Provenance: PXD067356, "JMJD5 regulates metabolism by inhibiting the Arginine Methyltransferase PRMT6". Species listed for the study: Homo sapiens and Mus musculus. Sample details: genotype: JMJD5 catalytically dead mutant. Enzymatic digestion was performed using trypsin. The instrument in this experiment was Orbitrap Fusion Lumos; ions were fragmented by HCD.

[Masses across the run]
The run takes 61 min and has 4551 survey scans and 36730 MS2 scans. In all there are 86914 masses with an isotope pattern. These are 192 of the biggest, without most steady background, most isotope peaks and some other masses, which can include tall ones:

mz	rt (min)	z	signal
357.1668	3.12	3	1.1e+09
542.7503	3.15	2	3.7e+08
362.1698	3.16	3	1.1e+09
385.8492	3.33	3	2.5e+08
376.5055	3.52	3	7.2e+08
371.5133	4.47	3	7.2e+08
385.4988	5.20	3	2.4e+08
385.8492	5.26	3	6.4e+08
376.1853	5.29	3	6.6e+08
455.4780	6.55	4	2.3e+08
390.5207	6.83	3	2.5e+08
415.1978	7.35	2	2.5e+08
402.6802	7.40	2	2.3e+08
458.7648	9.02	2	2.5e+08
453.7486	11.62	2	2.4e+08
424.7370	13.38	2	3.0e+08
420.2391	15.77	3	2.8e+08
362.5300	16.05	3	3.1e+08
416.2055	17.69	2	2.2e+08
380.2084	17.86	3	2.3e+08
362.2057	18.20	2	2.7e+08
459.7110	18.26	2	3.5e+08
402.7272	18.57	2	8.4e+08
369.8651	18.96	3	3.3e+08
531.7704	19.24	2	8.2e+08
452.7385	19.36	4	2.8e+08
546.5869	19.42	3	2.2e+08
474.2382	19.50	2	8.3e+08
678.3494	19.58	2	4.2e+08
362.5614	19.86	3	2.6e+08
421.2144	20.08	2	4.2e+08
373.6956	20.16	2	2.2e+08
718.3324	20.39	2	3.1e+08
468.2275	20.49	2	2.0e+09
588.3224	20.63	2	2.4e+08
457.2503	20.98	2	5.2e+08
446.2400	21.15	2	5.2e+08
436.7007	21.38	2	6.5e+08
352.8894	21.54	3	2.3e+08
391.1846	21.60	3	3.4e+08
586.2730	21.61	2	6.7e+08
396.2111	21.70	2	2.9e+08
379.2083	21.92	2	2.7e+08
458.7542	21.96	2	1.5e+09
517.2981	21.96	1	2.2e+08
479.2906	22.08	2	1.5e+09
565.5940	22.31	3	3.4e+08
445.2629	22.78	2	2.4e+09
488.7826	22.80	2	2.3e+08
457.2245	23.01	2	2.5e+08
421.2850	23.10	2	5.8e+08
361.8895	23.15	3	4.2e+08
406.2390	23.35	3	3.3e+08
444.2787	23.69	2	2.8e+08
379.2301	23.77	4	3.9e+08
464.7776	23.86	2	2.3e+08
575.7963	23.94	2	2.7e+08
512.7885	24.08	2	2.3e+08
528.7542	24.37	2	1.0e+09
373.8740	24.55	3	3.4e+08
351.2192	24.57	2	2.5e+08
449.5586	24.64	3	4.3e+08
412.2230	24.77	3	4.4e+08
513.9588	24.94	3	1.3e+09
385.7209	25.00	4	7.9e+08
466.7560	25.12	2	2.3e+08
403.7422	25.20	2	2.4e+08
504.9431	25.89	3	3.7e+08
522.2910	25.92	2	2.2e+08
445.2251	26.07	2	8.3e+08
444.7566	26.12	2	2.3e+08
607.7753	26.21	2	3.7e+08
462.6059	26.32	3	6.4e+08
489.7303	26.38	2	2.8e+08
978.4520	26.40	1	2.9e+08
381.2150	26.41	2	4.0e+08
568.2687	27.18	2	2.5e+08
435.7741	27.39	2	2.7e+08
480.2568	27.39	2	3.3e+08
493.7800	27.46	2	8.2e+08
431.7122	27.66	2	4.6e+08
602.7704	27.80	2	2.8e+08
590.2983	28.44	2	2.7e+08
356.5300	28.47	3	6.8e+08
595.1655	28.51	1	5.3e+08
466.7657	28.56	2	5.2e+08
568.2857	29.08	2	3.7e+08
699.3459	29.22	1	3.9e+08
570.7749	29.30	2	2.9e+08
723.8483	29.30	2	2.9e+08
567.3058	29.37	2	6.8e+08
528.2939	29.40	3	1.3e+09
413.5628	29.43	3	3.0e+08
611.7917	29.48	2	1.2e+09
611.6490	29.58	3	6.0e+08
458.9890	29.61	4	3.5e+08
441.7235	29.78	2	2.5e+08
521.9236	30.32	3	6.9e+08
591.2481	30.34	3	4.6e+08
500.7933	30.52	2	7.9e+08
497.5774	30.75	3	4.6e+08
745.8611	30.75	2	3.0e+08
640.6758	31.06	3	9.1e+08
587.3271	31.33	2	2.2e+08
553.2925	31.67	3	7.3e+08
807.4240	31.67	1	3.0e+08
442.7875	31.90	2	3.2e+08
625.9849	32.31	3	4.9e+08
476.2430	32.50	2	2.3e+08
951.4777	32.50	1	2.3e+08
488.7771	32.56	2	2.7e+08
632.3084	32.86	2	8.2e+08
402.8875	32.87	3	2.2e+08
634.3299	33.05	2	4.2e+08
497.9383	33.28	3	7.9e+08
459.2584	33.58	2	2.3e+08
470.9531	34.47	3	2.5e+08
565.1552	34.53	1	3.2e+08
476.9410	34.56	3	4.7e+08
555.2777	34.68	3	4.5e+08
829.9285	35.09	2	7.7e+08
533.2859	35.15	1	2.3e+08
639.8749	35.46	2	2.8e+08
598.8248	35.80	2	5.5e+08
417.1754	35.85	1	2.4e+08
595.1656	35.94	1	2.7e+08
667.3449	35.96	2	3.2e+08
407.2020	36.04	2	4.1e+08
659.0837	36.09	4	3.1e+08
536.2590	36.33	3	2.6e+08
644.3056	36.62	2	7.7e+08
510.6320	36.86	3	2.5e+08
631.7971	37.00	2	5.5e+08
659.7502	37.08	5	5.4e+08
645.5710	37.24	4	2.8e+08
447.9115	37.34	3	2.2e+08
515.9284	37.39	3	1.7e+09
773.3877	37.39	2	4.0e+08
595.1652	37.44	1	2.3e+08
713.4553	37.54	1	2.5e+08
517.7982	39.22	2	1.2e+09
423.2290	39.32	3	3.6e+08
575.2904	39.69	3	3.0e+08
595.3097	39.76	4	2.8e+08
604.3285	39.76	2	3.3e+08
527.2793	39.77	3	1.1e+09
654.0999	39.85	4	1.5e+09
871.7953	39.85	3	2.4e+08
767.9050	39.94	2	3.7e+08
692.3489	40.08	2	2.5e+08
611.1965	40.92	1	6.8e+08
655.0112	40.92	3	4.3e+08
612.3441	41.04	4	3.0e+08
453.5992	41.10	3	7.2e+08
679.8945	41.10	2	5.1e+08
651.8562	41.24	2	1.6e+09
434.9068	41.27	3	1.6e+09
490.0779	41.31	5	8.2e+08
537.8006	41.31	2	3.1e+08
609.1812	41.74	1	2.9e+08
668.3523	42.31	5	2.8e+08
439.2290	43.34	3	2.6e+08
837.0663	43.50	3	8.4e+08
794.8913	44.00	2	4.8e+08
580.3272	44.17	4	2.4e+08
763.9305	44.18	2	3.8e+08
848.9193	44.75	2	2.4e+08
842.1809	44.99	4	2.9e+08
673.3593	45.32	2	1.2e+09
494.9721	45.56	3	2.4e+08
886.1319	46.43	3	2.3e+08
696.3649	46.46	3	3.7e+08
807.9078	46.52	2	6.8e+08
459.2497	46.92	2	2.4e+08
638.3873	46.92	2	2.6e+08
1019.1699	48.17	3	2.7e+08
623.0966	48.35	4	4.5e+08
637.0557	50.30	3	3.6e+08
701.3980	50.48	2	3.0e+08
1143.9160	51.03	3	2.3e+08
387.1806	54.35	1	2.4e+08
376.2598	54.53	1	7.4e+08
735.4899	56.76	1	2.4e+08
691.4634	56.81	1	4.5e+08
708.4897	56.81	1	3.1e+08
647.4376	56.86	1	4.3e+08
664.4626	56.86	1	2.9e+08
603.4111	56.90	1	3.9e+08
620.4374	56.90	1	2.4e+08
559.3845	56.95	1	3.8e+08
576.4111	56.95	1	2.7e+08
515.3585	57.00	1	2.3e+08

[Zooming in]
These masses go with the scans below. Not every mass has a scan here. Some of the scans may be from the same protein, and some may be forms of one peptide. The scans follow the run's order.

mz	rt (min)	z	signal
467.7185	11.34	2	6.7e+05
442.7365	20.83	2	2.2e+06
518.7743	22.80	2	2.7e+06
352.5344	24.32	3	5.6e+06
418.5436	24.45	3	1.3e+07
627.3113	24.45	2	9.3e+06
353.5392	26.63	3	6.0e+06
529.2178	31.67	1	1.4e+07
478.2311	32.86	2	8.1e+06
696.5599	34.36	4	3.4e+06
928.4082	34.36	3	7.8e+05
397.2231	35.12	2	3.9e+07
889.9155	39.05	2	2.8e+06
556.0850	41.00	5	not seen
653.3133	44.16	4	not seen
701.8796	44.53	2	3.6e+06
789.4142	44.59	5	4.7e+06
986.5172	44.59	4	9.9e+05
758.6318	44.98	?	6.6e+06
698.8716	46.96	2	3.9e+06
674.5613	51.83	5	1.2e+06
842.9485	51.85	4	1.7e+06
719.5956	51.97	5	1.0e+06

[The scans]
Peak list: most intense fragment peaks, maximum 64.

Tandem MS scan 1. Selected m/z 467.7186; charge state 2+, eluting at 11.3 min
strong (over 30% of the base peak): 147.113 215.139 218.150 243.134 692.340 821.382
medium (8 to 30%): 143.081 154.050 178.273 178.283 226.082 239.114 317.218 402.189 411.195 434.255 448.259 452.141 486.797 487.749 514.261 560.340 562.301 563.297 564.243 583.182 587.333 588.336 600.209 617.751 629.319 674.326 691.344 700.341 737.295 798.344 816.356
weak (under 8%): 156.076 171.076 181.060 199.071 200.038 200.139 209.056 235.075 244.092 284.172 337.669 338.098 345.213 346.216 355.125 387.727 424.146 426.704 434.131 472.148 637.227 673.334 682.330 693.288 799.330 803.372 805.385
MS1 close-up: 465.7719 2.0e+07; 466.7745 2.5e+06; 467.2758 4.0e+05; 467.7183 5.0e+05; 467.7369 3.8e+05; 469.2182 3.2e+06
Fragment assignments: 147.113 [y1 +K]; 218.150 [y2 +A]; 317.218 [y3 +V]; 448.259 [y4 +M]; 562.301 [y5 +N]; 691.344 [y6 +E]; 805.385 [y7 +N]; 244.092 [b2 +EN]; 200.139 [y2-H2O]; 673.334 [y6-H2O]; 226.082 [b2-H2O]; 355.125 [b3-H2O]; 600.209 [b5-H2O]
Match: ENENMVAK
Conf.: 99%
From: TATA element modulatory factor (TMF1, P82094)

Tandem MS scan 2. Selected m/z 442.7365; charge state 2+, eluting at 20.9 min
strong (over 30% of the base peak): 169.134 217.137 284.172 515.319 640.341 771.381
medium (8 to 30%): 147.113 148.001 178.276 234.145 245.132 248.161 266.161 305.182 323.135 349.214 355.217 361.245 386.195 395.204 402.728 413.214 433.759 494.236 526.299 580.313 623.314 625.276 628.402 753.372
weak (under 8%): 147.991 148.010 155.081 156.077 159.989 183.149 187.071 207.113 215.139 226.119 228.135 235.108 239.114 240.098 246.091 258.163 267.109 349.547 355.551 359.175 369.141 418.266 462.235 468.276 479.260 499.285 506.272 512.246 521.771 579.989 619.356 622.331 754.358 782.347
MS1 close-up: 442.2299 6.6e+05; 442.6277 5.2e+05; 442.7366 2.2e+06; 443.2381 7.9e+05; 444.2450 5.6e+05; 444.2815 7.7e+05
Fragment assignments: 147.113 [y1 +K]; 284.172 [y2 +H]; 413.214 [y3 +E]; 526.299 [y4 +L]; 640.341 [y5 +N]; 771.381 [y6 +M]; 386.195 [y6(2+)]; 245.132 [b2 +LM]; 359.175 [b3 +N]; 266.161 [y2-H2O]; 395.204 [y3-H2O]; 622.331 [y5-H2O]; 623.314 [y5-NH3]; 753.372 [y6-H2O]; 754.358 [y6-NH3]; 217.137 [a2]; 228.135 [internal NL]; 239.114 [internal EH-CO]; 246.091 [internal MN]; 267.109 [internal EH]; 494.236 [internal NLEH]
Match: LMNLEHK
Conf.: 99%
From: Chromodomain-helicase-DNA-binding protein 9 (CHD9, Q3L8U1)

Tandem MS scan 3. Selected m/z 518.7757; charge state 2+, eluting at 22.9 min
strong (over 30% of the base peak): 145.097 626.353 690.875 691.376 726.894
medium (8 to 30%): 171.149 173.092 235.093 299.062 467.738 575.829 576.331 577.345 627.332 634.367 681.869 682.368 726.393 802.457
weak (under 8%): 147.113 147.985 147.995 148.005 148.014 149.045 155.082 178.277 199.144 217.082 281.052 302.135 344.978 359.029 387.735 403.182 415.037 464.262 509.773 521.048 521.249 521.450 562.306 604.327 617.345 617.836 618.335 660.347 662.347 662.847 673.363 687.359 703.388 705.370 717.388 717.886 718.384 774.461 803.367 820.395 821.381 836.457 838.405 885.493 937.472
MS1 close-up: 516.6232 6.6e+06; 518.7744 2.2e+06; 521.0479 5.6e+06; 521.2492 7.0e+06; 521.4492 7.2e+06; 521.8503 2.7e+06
Fragment assignments: 235.093 [y2 +TD]; 403.182 [y4 +PA]; 838.405 [y8]; 937.472 [y9 +V]; 199.144 [b2 +VV]; 464.262 [b4 +QH]; 577.345 [b5 +L]; 634.367 [b6 +G]; 802.457 [b8 +PA]; 217.082 [y2-H2O]; 820.395 [y8-H2O]; 821.381 [y8-NH3]; 617.345 [b6-NH3]; 885.493 [b9-H2O]; 171.149 [a2]; 774.461 [a8]; 509.773 [parent-H2O(2+)]
Match: VVQHLGPATD
Conf.: 99%
From: Protein transport protein Sec24B (SEC24B, O95487)

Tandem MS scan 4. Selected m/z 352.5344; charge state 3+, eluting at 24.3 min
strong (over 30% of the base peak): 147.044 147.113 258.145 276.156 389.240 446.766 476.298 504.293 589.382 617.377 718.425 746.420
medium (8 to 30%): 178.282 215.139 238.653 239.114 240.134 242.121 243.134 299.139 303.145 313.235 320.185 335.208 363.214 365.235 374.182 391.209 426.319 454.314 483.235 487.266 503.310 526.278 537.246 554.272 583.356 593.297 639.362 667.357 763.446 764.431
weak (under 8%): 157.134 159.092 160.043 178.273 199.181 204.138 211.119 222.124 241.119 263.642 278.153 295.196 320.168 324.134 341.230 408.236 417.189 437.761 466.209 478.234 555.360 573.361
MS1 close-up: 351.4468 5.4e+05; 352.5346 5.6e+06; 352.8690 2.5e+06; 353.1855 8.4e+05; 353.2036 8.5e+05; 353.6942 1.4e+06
Fragment assignments: 147.113 [y1 +K]; 276.156 [y2 +E]; 389.240 [y3 +L]; 573.361 [y5 +AI]; 365.235 [y6(2+) +R]; 446.766 [y7(2+) +Y]; 483.235 [b3 +YYR]; 242.121 [b3(2+)]; 554.272 [b4 +A]; 667.357 [b5 +I]; 258.145 [y2-H2O]; 437.761 [y7-H2O(2+)]; 466.209 [b3-NH3]; 537.246 [b4-NH3]; 299.139 [a2]; 526.278 [a4]; 639.362 [a5]; 341.230 [internal RAI]; 391.209 [internal YRA]; 454.314 [internal RAIL]; 504.293 [internal YRAI]
Match: YYRAILEK
Conf.: 99%
From: Chromodomain-helicase-DNA-binding protein 9 (CHD9, Q3L8U1) (or a close relative)

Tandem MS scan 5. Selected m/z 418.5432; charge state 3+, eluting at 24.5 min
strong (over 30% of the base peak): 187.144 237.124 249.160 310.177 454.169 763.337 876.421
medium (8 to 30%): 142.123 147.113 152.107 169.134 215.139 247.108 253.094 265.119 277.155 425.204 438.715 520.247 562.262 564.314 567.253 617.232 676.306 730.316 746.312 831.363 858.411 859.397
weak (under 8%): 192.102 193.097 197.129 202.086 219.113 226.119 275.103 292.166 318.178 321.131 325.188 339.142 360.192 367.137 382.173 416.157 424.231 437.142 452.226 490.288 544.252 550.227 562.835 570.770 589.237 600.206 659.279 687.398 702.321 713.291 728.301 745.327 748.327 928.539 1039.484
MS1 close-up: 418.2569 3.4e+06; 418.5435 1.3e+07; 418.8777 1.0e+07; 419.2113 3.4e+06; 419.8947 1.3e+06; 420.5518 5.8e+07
Fragment assignments: 147.113 [y1 +K]; 310.177 [y2 +Y]; 425.204 [y3 +D]; 562.262 [y4 +H]; 676.306 [y5 +N]; 763.337 [y6 +S]; 382.173 [y6(2+)]; 876.421 [y7 +L]; 438.715 [y7(2+)]; 1039.484 [y8 +Y]; 520.247 [y8(2+)]; 570.770 [y9(2+) +T]; 215.139 [b2 +LT]; 292.166 [y2-H2O]; 544.252 [y4-H2O]; 659.279 [y5-NH3]; 745.327 [y6-H2O]; 746.312 [y6-NH3]; 858.411 [y7-H2O]; 859.397 [y7-NH3]; 197.129 [b2-H2O]; 360.192 [b3-H2O]; 187.144 [a2]; 237.124 [internal TY-CO]; 247.108 [internal TY-H2O]; 249.160 [internal YL-CO]; 253.094 [internal HD]; 265.119 [internal TY]; 277.155 [internal YL]; 321.131 [internal SNH-H2O]; 339.142 [internal SNH]; 367.137 [internal NHD]; 416.157 [internal HDY]; 452.226 [internal LSNH]; 454.169 [internal SNHD]
Match: LTYLSNHDYK
Conf.: 99%
From: Target of rapamycin complex 2 subunit MAPKAP1 (MAPKAP1, Q9BPZ7)

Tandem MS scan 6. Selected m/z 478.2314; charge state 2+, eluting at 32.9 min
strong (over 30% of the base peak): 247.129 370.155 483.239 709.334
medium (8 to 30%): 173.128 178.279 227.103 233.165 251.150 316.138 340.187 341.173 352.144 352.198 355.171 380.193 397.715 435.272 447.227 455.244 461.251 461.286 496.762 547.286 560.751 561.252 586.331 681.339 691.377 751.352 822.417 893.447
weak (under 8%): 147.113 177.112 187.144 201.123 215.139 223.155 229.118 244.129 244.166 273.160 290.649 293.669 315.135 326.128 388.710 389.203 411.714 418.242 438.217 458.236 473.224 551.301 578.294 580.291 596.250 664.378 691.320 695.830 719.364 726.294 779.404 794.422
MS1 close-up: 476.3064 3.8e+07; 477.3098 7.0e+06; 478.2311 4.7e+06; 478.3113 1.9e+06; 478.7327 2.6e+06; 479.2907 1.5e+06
Fragment assignments: 247.129 [y2 +LD]; 473.224 [y4 +PE]; 370.155 [b3 +MTH]; 483.239 [b4 +L]; 580.291 [b5 +P]; 290.649 [b5(2+)]; 709.334 [b6 +E]; 355.171 [b6(2+)]; 822.417 [b7 +L]; 411.714 [b7(2+)]; 229.118 [y2-H2O]; 352.144 [b3-H2O]; 691.320 [b6-H2O]; 455.244 [a4]; 681.339 [a6]; 794.422 [a7]; 223.155 [internal HL-CO]; 227.103 [internal PE]; 251.150 [internal HL]; 340.187 [internal LPE]; 352.198 [internal THL]
Match: MTHLPELD
Conf.: 95%
From: Protein transport protein Sec24B (SEC24B, O95487)

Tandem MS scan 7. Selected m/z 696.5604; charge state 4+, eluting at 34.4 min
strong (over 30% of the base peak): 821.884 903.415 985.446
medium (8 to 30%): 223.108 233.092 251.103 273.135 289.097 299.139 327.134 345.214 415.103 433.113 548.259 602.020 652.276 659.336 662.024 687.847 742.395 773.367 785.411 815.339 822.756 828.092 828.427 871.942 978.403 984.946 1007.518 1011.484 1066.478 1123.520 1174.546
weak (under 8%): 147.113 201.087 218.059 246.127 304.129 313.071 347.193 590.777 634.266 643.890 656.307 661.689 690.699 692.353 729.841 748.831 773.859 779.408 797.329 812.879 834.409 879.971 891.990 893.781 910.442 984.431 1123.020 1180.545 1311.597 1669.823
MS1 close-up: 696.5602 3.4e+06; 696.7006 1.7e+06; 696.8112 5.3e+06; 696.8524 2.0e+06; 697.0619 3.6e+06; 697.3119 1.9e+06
Fragment assignments: 147.113 [y1 +K]; 347.193 [y3 +AE]; 659.336 [y6 +PSQ]; 910.442 [y8 +HN]; 1011.484 [y9 +T]; 1174.546 [y10 +Y]; 1311.597 [y11 +H]; 656.307 [y11(2+)]; 729.841 [y12(2+) +F]; 821.884 [y14(2+) +PS]; 548.259 [y14(3+)]; 903.415 [y15(2+) +Y]; 984.946 [y16(2+) +Y]; 1066.478 [y17(2+) +Y]; 1123.020 [y18(2+) +I]; 251.103 [b2 +YS]; 652.276 [b6]; 815.339 [b7 +Y]; 978.403 [b8 +Y]; 273.135 [y5-NH3(2+)]; 812.879 [y14-H2O(2+)]; 233.092 [b2-H2O]; 304.129 [b3-H2O]; 634.266 [b6-H2O]; 797.329 [b7-H2O]; 223.108 [a2]; 201.087 [internal AE]; 218.059 [internal GC[Carbamidomethyl]]; 289.097 [internal AGC[Carbamidomethyl]]; 299.139 [internal YY-CO]; 327.134 [internal YY]; 985.446 [y16(2+) 13C]; 1123.520 [y18(2+) 13C]
Match: YSAGC[Carbamidomethyl]IYYYPSFHYTHNPSQAEK
Conf.: 99%
From: Protein transport protein Sec24B (SEC24B, O95487)

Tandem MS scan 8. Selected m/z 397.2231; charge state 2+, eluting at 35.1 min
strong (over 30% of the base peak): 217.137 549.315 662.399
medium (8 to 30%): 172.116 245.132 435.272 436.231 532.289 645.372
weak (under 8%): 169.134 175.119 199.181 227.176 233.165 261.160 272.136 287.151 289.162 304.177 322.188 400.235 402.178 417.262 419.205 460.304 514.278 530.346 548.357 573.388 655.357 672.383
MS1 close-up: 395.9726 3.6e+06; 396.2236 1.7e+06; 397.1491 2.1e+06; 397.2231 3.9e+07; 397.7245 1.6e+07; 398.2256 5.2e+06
Fragment assignments: none
Match: none found

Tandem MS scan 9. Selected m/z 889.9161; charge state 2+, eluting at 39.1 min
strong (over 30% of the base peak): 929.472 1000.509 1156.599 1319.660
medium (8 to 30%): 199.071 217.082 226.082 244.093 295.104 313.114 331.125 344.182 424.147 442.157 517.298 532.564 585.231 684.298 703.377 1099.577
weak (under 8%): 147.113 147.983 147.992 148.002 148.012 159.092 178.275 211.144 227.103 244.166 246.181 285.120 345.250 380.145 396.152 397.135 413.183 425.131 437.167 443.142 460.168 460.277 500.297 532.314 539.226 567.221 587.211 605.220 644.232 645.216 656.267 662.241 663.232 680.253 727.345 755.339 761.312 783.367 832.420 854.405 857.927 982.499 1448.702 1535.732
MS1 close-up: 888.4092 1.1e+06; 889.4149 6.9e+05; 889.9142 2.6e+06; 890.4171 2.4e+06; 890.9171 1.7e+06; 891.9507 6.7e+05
Fragment assignments: 147.113 [y1 +K]; 246.181 [y2 +V]; 345.250 [y3 +V]; 460.277 [y4 +D]; 517.298 [y5 +G]; 703.377 [y6 +W]; 832.420 [y7 +E]; 929.472 [y8 +P]; 1000.509 [y9 +A]; 1099.577 [y10 +V]; 1156.599 [y11 +G]; 1319.660 [y12 +Y]; 1448.702 [y13 +E]; 1535.732 [y14 +S]; 244.093 [b2 +EN]; 331.125 [b3 +S]; 460.168 [b4 +E]; 680.253 [b6 +YG]; 982.499 [y9-H2O]; 226.082 [b2-H2O]; 313.114 [b3-H2O]; 442.157 [b4-H2O]; 443.142 [b4-NH3]; 605.220 [b5-H2O]; 662.241 [b6-H2O]; 663.232 [b6-NH3]; 761.312 [b7-H2O]; 199.071 [internal SE-H2O]; 217.082 [internal SE]; 227.103 [internal PE]; 380.145 [internal SEY]; 413.183 [internal PEW]; 437.167 [internal SEYG]; 585.231 [internal PEWGD]; 684.298 [internal PEWGDV]; 159.092 [immonium W]
Match: ENSEYGVAPEWGDVVK
Conf.: 99%
From: Chromodomain-helicase-DNA-binding protein 9 (CHD9, Q3L8U1)

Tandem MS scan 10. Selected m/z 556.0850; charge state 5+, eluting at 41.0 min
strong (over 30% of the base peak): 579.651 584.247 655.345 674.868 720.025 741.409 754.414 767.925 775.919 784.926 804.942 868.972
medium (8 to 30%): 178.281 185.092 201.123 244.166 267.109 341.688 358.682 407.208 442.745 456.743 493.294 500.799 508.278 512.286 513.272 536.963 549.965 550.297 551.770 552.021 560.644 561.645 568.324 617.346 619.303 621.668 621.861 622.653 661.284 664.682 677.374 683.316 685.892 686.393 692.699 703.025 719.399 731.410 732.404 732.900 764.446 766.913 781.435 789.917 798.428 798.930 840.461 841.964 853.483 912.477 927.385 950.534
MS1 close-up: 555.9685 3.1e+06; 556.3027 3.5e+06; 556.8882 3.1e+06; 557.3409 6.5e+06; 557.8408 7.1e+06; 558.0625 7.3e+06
Fragment assignments: 244.166 [y2 +PK]; 674.868 [y11(2+)]; 731.410 [y12(2+) +I]; 804.942 [y13(2+) +F]; 536.963 [y13(3+)]; 840.461 [y14(2+) +A]; 560.644 [y14(3+)]; 868.972 [y15(2+) +G]; 579.651 [y15(3+)]; 617.346 [y16(3+) +L]; 267.109 [b2 +EH]; 584.247 [b5 +PGY]; 683.316 [b6 +V]; 927.385 [b8 +ED]; 568.324 [y5-H2O]; 661.284 [internal PGYVED]
Match: EHPGYVEDLGAFIPRMQLHEGRPK
Conf.: 90%
From: Chromodomain-helicase-DNA-binding protein 9 (CHD9, Q3L8U1)

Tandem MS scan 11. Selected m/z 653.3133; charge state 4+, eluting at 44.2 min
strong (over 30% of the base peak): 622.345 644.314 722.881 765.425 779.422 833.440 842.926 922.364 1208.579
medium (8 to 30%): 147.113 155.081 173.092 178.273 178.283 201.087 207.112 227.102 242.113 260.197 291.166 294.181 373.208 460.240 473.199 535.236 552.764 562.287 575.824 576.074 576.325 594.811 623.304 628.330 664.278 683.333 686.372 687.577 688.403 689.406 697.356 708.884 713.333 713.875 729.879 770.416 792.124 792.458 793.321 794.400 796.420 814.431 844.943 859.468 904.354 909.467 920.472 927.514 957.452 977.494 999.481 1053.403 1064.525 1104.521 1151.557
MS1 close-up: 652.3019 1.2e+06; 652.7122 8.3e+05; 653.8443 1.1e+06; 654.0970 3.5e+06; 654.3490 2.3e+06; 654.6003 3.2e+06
Fragment assignments: 147.113 [y1 +K]; 291.166 [y3 +GS]; 535.236 [y5 +DE]; 664.278 [y6 +E]; 793.321 [y7 +E]; 922.364 [y8 +E]; 1053.403 [y9 +M]; 722.881 [b13(2+)]; 779.422 [b14(2+) +I]; 844.943 [b15(2+) +M]; 909.467 [b16(2+) +E]; 904.354 [y8-H2O]; 713.875 [b13-H2O(2+)]; 770.416 [b14-H2O(2+)]
Match: EIEDLLRRGAYGAIMEEEDEGSK
Conf.: 90%
From: Chromodomain-helicase-DNA-binding protein 9 (CHD9, Q3L8U1)
Apparently also in the isolation window: LKGDVDVSLPEVEGEMKVPDVDIK (4+, m/z 653.59): 260.197 [y2]; 628.330 [b6]; 686.372 [y6]; 814.431 [b8]; 927.514 [b9]

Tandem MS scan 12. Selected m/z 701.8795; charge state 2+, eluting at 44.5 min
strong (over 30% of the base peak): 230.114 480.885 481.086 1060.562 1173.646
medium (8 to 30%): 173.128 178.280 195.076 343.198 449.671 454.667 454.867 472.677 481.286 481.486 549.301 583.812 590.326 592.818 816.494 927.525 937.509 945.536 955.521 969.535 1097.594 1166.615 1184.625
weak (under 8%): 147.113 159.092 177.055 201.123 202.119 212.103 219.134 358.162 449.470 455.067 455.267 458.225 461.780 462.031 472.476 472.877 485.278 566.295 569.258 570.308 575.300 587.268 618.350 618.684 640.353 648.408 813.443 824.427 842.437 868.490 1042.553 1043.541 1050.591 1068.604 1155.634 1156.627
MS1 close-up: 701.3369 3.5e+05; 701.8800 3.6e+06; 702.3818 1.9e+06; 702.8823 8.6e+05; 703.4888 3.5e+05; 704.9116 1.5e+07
Fragment assignments: 219.134 [y2 +LS]; 590.326 [y5 +RQS]; 816.494 [y7 +LL]; 945.536 [y8 +E]; 1060.562 [y9 +D]; 1173.646 [y10 +I]; 230.114 [b2 +TQ]; 343.198 [b3 +I]; 458.225 [b4 +D]; 587.268 [b5 +E]; 813.443 [b7 +LL]; 969.535 [b8 +R]; 1097.594 [b9 +Q]; 549.301 [b9(2+)]; 1184.625 [b10 +S]; 592.818 [b10(2+)]; 201.123 [y2-H2O]; 927.525 [y8-H2O]; 1042.553 [y9-H2O]; 1043.541 [y9-NH3]; 1155.634 [y10-H2O]; 1156.627 [y10-NH3]; 212.103 [b2-H2O]; 569.258 [b5-H2O]; 1166.615 [b10-H2O]; 583.812 [b10-H2O(2+)]; 640.353 [b11-H2O(2+)]; 202.119 [a2]; 358.162 [internal IDE]
Match: TQIDELLRQSLS
Conf.: 99%
From: TATA element modulatory factor (TMF1, P82094)

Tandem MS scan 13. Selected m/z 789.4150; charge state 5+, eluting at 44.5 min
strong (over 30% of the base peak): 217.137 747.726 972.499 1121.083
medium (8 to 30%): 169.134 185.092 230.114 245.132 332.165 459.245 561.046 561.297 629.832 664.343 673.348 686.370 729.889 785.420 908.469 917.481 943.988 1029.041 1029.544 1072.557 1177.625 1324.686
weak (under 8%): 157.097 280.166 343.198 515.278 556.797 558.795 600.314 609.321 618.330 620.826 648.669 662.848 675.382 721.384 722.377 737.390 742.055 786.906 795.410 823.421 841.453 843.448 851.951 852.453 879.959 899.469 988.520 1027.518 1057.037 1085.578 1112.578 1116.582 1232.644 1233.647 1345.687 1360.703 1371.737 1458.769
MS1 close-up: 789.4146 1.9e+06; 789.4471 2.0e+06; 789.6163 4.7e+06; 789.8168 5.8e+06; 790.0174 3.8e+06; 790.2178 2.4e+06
Fragment assignments: 917.481 [y8]; 459.245 [y8(2+)]; 823.421 [y14(2+)]; 879.959 [y15(2+) +L]; 908.469 [y16(2+) +G]; 972.499 [y18(2+) +GA]; 648.669 [y18(3+)]; 686.370 [y19(3+) +L]; 1072.557 [y20(2+) +S]; 1121.083 [y21(2+) +P]; 747.726 [y21(3+)]; 1177.625 [y22(2+) +L]; 785.420 [y22(3+)]; 1233.647 [y35(3+)]; 245.132 [b2 +LM]; 332.165 [b3 +S]; 1085.578 [b11]; 1232.644 [b12 +F]; 1360.703 [b13 +Q]; 795.410 [b15(2+) +TQ]; 851.951 [b16(2+) +L]; 943.988 [b18(2+) +PS]; 1029.041 [b20(2+) +LG]; 561.297 [y5-NH3]; 1112.578 [y21-NH3(2+)]; 722.377 [b14-H2O(2+)]; 217.137 [a2]; 157.097 [internal SP-CO]; 185.092 [internal SP]; 230.114 [internal QT]; 343.198 [internal TQL]; 852.453 [b16(2+) 13C]; 1029.544 [b20(2+) 13C]
Match: LMSPTGGRVSVFQTQLPSLGAGLLQSREDPNQRSSTK
Conf.: 90%
From: Protein transport protein Sec24B (SEC24B, O95487)

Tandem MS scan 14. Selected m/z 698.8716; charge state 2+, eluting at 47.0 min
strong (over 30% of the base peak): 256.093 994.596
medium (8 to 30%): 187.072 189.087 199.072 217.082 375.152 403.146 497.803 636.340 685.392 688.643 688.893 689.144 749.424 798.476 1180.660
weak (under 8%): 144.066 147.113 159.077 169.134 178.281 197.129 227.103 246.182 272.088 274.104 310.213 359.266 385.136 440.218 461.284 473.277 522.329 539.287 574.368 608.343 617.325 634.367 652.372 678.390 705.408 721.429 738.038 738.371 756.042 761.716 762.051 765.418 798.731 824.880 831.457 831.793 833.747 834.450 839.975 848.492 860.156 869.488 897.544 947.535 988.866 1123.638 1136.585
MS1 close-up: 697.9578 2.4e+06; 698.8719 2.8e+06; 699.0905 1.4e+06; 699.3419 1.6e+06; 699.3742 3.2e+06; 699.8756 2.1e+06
Fragment assignments: 147.113 [y1 +K]; 246.182 [y2 +V]; 359.266 [y3 +L]; 522.329 [y4 +Y]; 685.392 [y5 +Y]; 798.476 [y6 +I]; 897.544 [y7 +V]; 994.596 [y8 +P]; 497.803 [y8(2+)]; 1123.638 [y9 +E]; 1180.660 [y10 +G]; 217.082 [b2 +DT]; 274.104 [b3 +G]; 403.146 [b4 +E]; 199.072 [b2-H2O]; 256.093 [b3-H2O]; 385.136 [b4-H2O]; 189.087 [a2]; 375.152 [a4]; 159.077 [internal TG]; 169.134 [internal PV-CO]; 187.072 [internal GE]; 197.129 [internal PV]; 227.103 [internal EP]; 310.213 [internal PVI]; 440.218 [internal IYY]; 473.277 [internal PVIY]; 539.287 [internal VIYY]; 636.340 [internal PVIYY]; 749.424 [internal PVIYYL]
Match: DTGEPVIYYLVK
Conf.: 99%
From: Chromodomain-helicase-DNA-binding protein 9 (CHD9, Q3L8U1)

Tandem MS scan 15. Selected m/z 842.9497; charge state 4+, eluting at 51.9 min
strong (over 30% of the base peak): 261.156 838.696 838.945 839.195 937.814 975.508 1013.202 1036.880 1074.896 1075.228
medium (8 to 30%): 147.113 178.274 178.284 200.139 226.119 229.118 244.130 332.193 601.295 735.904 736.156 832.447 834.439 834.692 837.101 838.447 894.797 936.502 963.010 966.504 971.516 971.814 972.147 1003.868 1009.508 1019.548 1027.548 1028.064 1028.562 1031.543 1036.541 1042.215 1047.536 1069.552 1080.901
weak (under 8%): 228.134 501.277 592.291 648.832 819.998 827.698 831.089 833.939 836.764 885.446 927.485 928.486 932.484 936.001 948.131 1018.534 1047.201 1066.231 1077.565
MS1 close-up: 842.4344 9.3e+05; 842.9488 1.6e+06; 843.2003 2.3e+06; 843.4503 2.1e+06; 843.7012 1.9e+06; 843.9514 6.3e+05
Fragment assignments: 147.113 [y1 +K]; 261.156 [y2 +N]; 332.193 [y3 +A]; 936.001 [y17(2+)]; 971.516 [y18(2+) +A]; 1028.064 [y19(2+) +L]; 228.134 [b2 +NL]; 885.446 [b8]; 601.295 [b11(2+) +SQT]; 1077.565 [b20(2+)]; 894.797 [b25(3+)]; 937.814 [b26(3+) +E]; 975.508 [b27(3+) +L]; 1013.202 [b28(3+) +L]; 1036.880 [b29(3+) +A]; 1074.896 [b30(3+) +N]; 244.130 [y2-NH3]; 927.485 [y17-NH3(2+)]; 963.010 [y18-NH3(2+)]; 1019.548 [y19-NH3(2+)]; 592.291 [b11-H2O(2+)]; 648.832 [b12-H2O(2+)]; 200.139 [a2]; 838.447 [parent-H2O(4+)]; 838.696 [parent-NH3(4+)]; 229.118 [internal VE]; 838.945 [parent-NH3(4+) 13C]; 839.195 [parent-NH3(4+) 13C2]; 936.502 [y17(2+) 13C]; 1028.562 [y19(2+) 13C]; 1075.228 [b30(3+) 13C]
Match: NLSDRLGESQTLLAAAVERERAATEELLANK
Conf.: 90%
From: TATA element modulatory factor (TMF1, P82094)

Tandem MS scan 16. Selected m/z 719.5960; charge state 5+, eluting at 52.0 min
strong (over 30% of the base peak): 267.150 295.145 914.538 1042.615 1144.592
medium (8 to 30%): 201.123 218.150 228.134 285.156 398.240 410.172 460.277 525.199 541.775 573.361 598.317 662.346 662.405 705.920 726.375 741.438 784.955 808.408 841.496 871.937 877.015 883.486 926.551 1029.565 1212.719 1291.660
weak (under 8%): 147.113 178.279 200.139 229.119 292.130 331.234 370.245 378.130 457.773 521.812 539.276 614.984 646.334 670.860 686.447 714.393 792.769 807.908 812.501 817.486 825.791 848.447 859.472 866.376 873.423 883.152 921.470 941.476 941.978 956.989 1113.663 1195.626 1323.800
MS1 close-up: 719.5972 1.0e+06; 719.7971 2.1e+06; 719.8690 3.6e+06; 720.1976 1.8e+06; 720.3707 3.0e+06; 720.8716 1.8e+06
Fragment assignments: 147.113 [y1 +K]; 218.150 [y2 +A]; 812.501 [y7]; 1113.663 [y10 +TSL]; 1323.800 [y12 +PL]; 662.405 [y12(2+)]; 705.920 [y13(2+) +S]; 741.438 [y14(2+) +A]; 784.955 [y15(2+) +S]; 841.496 [y16(2+) +L]; 877.015 [y17(2+) +A]; 926.551 [y18(2+) +V]; 541.775 [b10(2+)]; 1195.626 [b11 +L]; 598.317 [b11(2+)]; 662.346 [b12(2+) +Q]; 726.375 [b13(2+) +Q]; 807.908 [b14(2+) +Y]; 871.937 [b15(2+) +Q]; 921.470 [b16(2+) +V]; 956.989 [b17(2+) +A]; 200.139 [y2-H2O]; 201.123 [y2-NH3]; 398.240 [y7-NH3(2+)]; 808.408 [b14(2+) 13C]
Match: MAHSRTSTPLLQQYQVALSASPLTSLPRLLDAK
Conf.: 99%
From: Chromodomain-helicase-DNA-binding protein 9 (CHD9, Q3L8U1)
Apparently also in the isolation window: FFDDPMLLELAK (2+, m/z 719.87): 295.145 [b2]; 331.234 [y3]; 410.172 [b3]; 460.277 [y4]; 525.199 [b4]; 573.361 [y5]; 686.447 [y6]; 817.486 [y7]; 866.376 [b7]; 914.538 [y8]; 1029.565 [y9]; 1144.592 [y10]; 1291.660 [y11]

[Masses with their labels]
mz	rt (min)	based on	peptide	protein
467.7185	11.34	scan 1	ENENMVAK	TMF1
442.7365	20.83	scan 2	LMNLEHK	CHD9
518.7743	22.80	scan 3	VVQHLGPATD	SEC24B
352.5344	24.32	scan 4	YYRAILEK	CHD9 (or a close relative)
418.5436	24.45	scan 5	LTYLSNHDYK	MAPKAP1
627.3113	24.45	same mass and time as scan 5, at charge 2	LTYLSNHDYK	MAPKAP1
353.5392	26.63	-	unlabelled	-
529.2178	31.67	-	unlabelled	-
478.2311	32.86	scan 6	MTHLPELD	SEC24B
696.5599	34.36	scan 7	YSAGC[Carbamidomethyl]IYYYPSFHYTHNPSQAEK	SEC24B
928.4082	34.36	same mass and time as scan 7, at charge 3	YSAGC[Carbamidomethyl]IYYYPSFHYTHNPSQAEK	SEC24B
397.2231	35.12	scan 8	unlabelled	-
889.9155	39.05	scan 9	ENSEYGVAPEWGDVVK	CHD9
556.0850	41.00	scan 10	EHPGYVEDLGAFIPRMQLHEGRPK	CHD9
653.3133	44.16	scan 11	EIEDLLRRGAYGAIMEEEDEGSK	CHD9
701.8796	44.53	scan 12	TQIDELLRQSLS	TMF1
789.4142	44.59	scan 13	LMSPTGGRVSVFQTQLPSLGAGLLQSREDPNQRSSTK	SEC24B
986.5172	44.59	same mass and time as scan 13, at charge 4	LMSPTGGRVSVFQTQLPSLGAGLLQSREDPNQRSSTK	SEC24B
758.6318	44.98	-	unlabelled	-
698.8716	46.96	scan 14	DTGEPVIYYLVK	CHD9
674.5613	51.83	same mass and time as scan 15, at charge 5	NLSDRLGESQTLLAAAVERERAATEELLANK	TMF1
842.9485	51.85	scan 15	NLSDRLGESQTLLAAAVERERAATEELLANK	TMF1
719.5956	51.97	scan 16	MAHSRTSTPLLQQYQVALSASPLTSLPRLLDAK	CHD9

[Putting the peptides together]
- Scans 1, 12 and 15: 3 peptides of TATA element modulatory factor (TMF1, P82094). These scans cover residues 585-592, 795-825 and 1082-1093 of its 1093 residues.
- Scans 2, 4, 9, 10, 11, 14 and 16: 7 peptides of Chromodomain-helicase-DNA-binding protein 9 (CHD9, Q3L8U1). These scans cover residues 788-799, 1015-1021, 1109-1116, 1351-1373, 2006-2038, 2515-2538 and 2589-2604 of its 2897 residues. 1 of the peptides could also come from a close relative.
- Scans 3, 6, 7 and 13: 4 peptides of Protein transport protein Sec24B (SEC24B, O95487). These scans cover residues 800-846, 883-905 and 1196-1203 of its 1268 residues.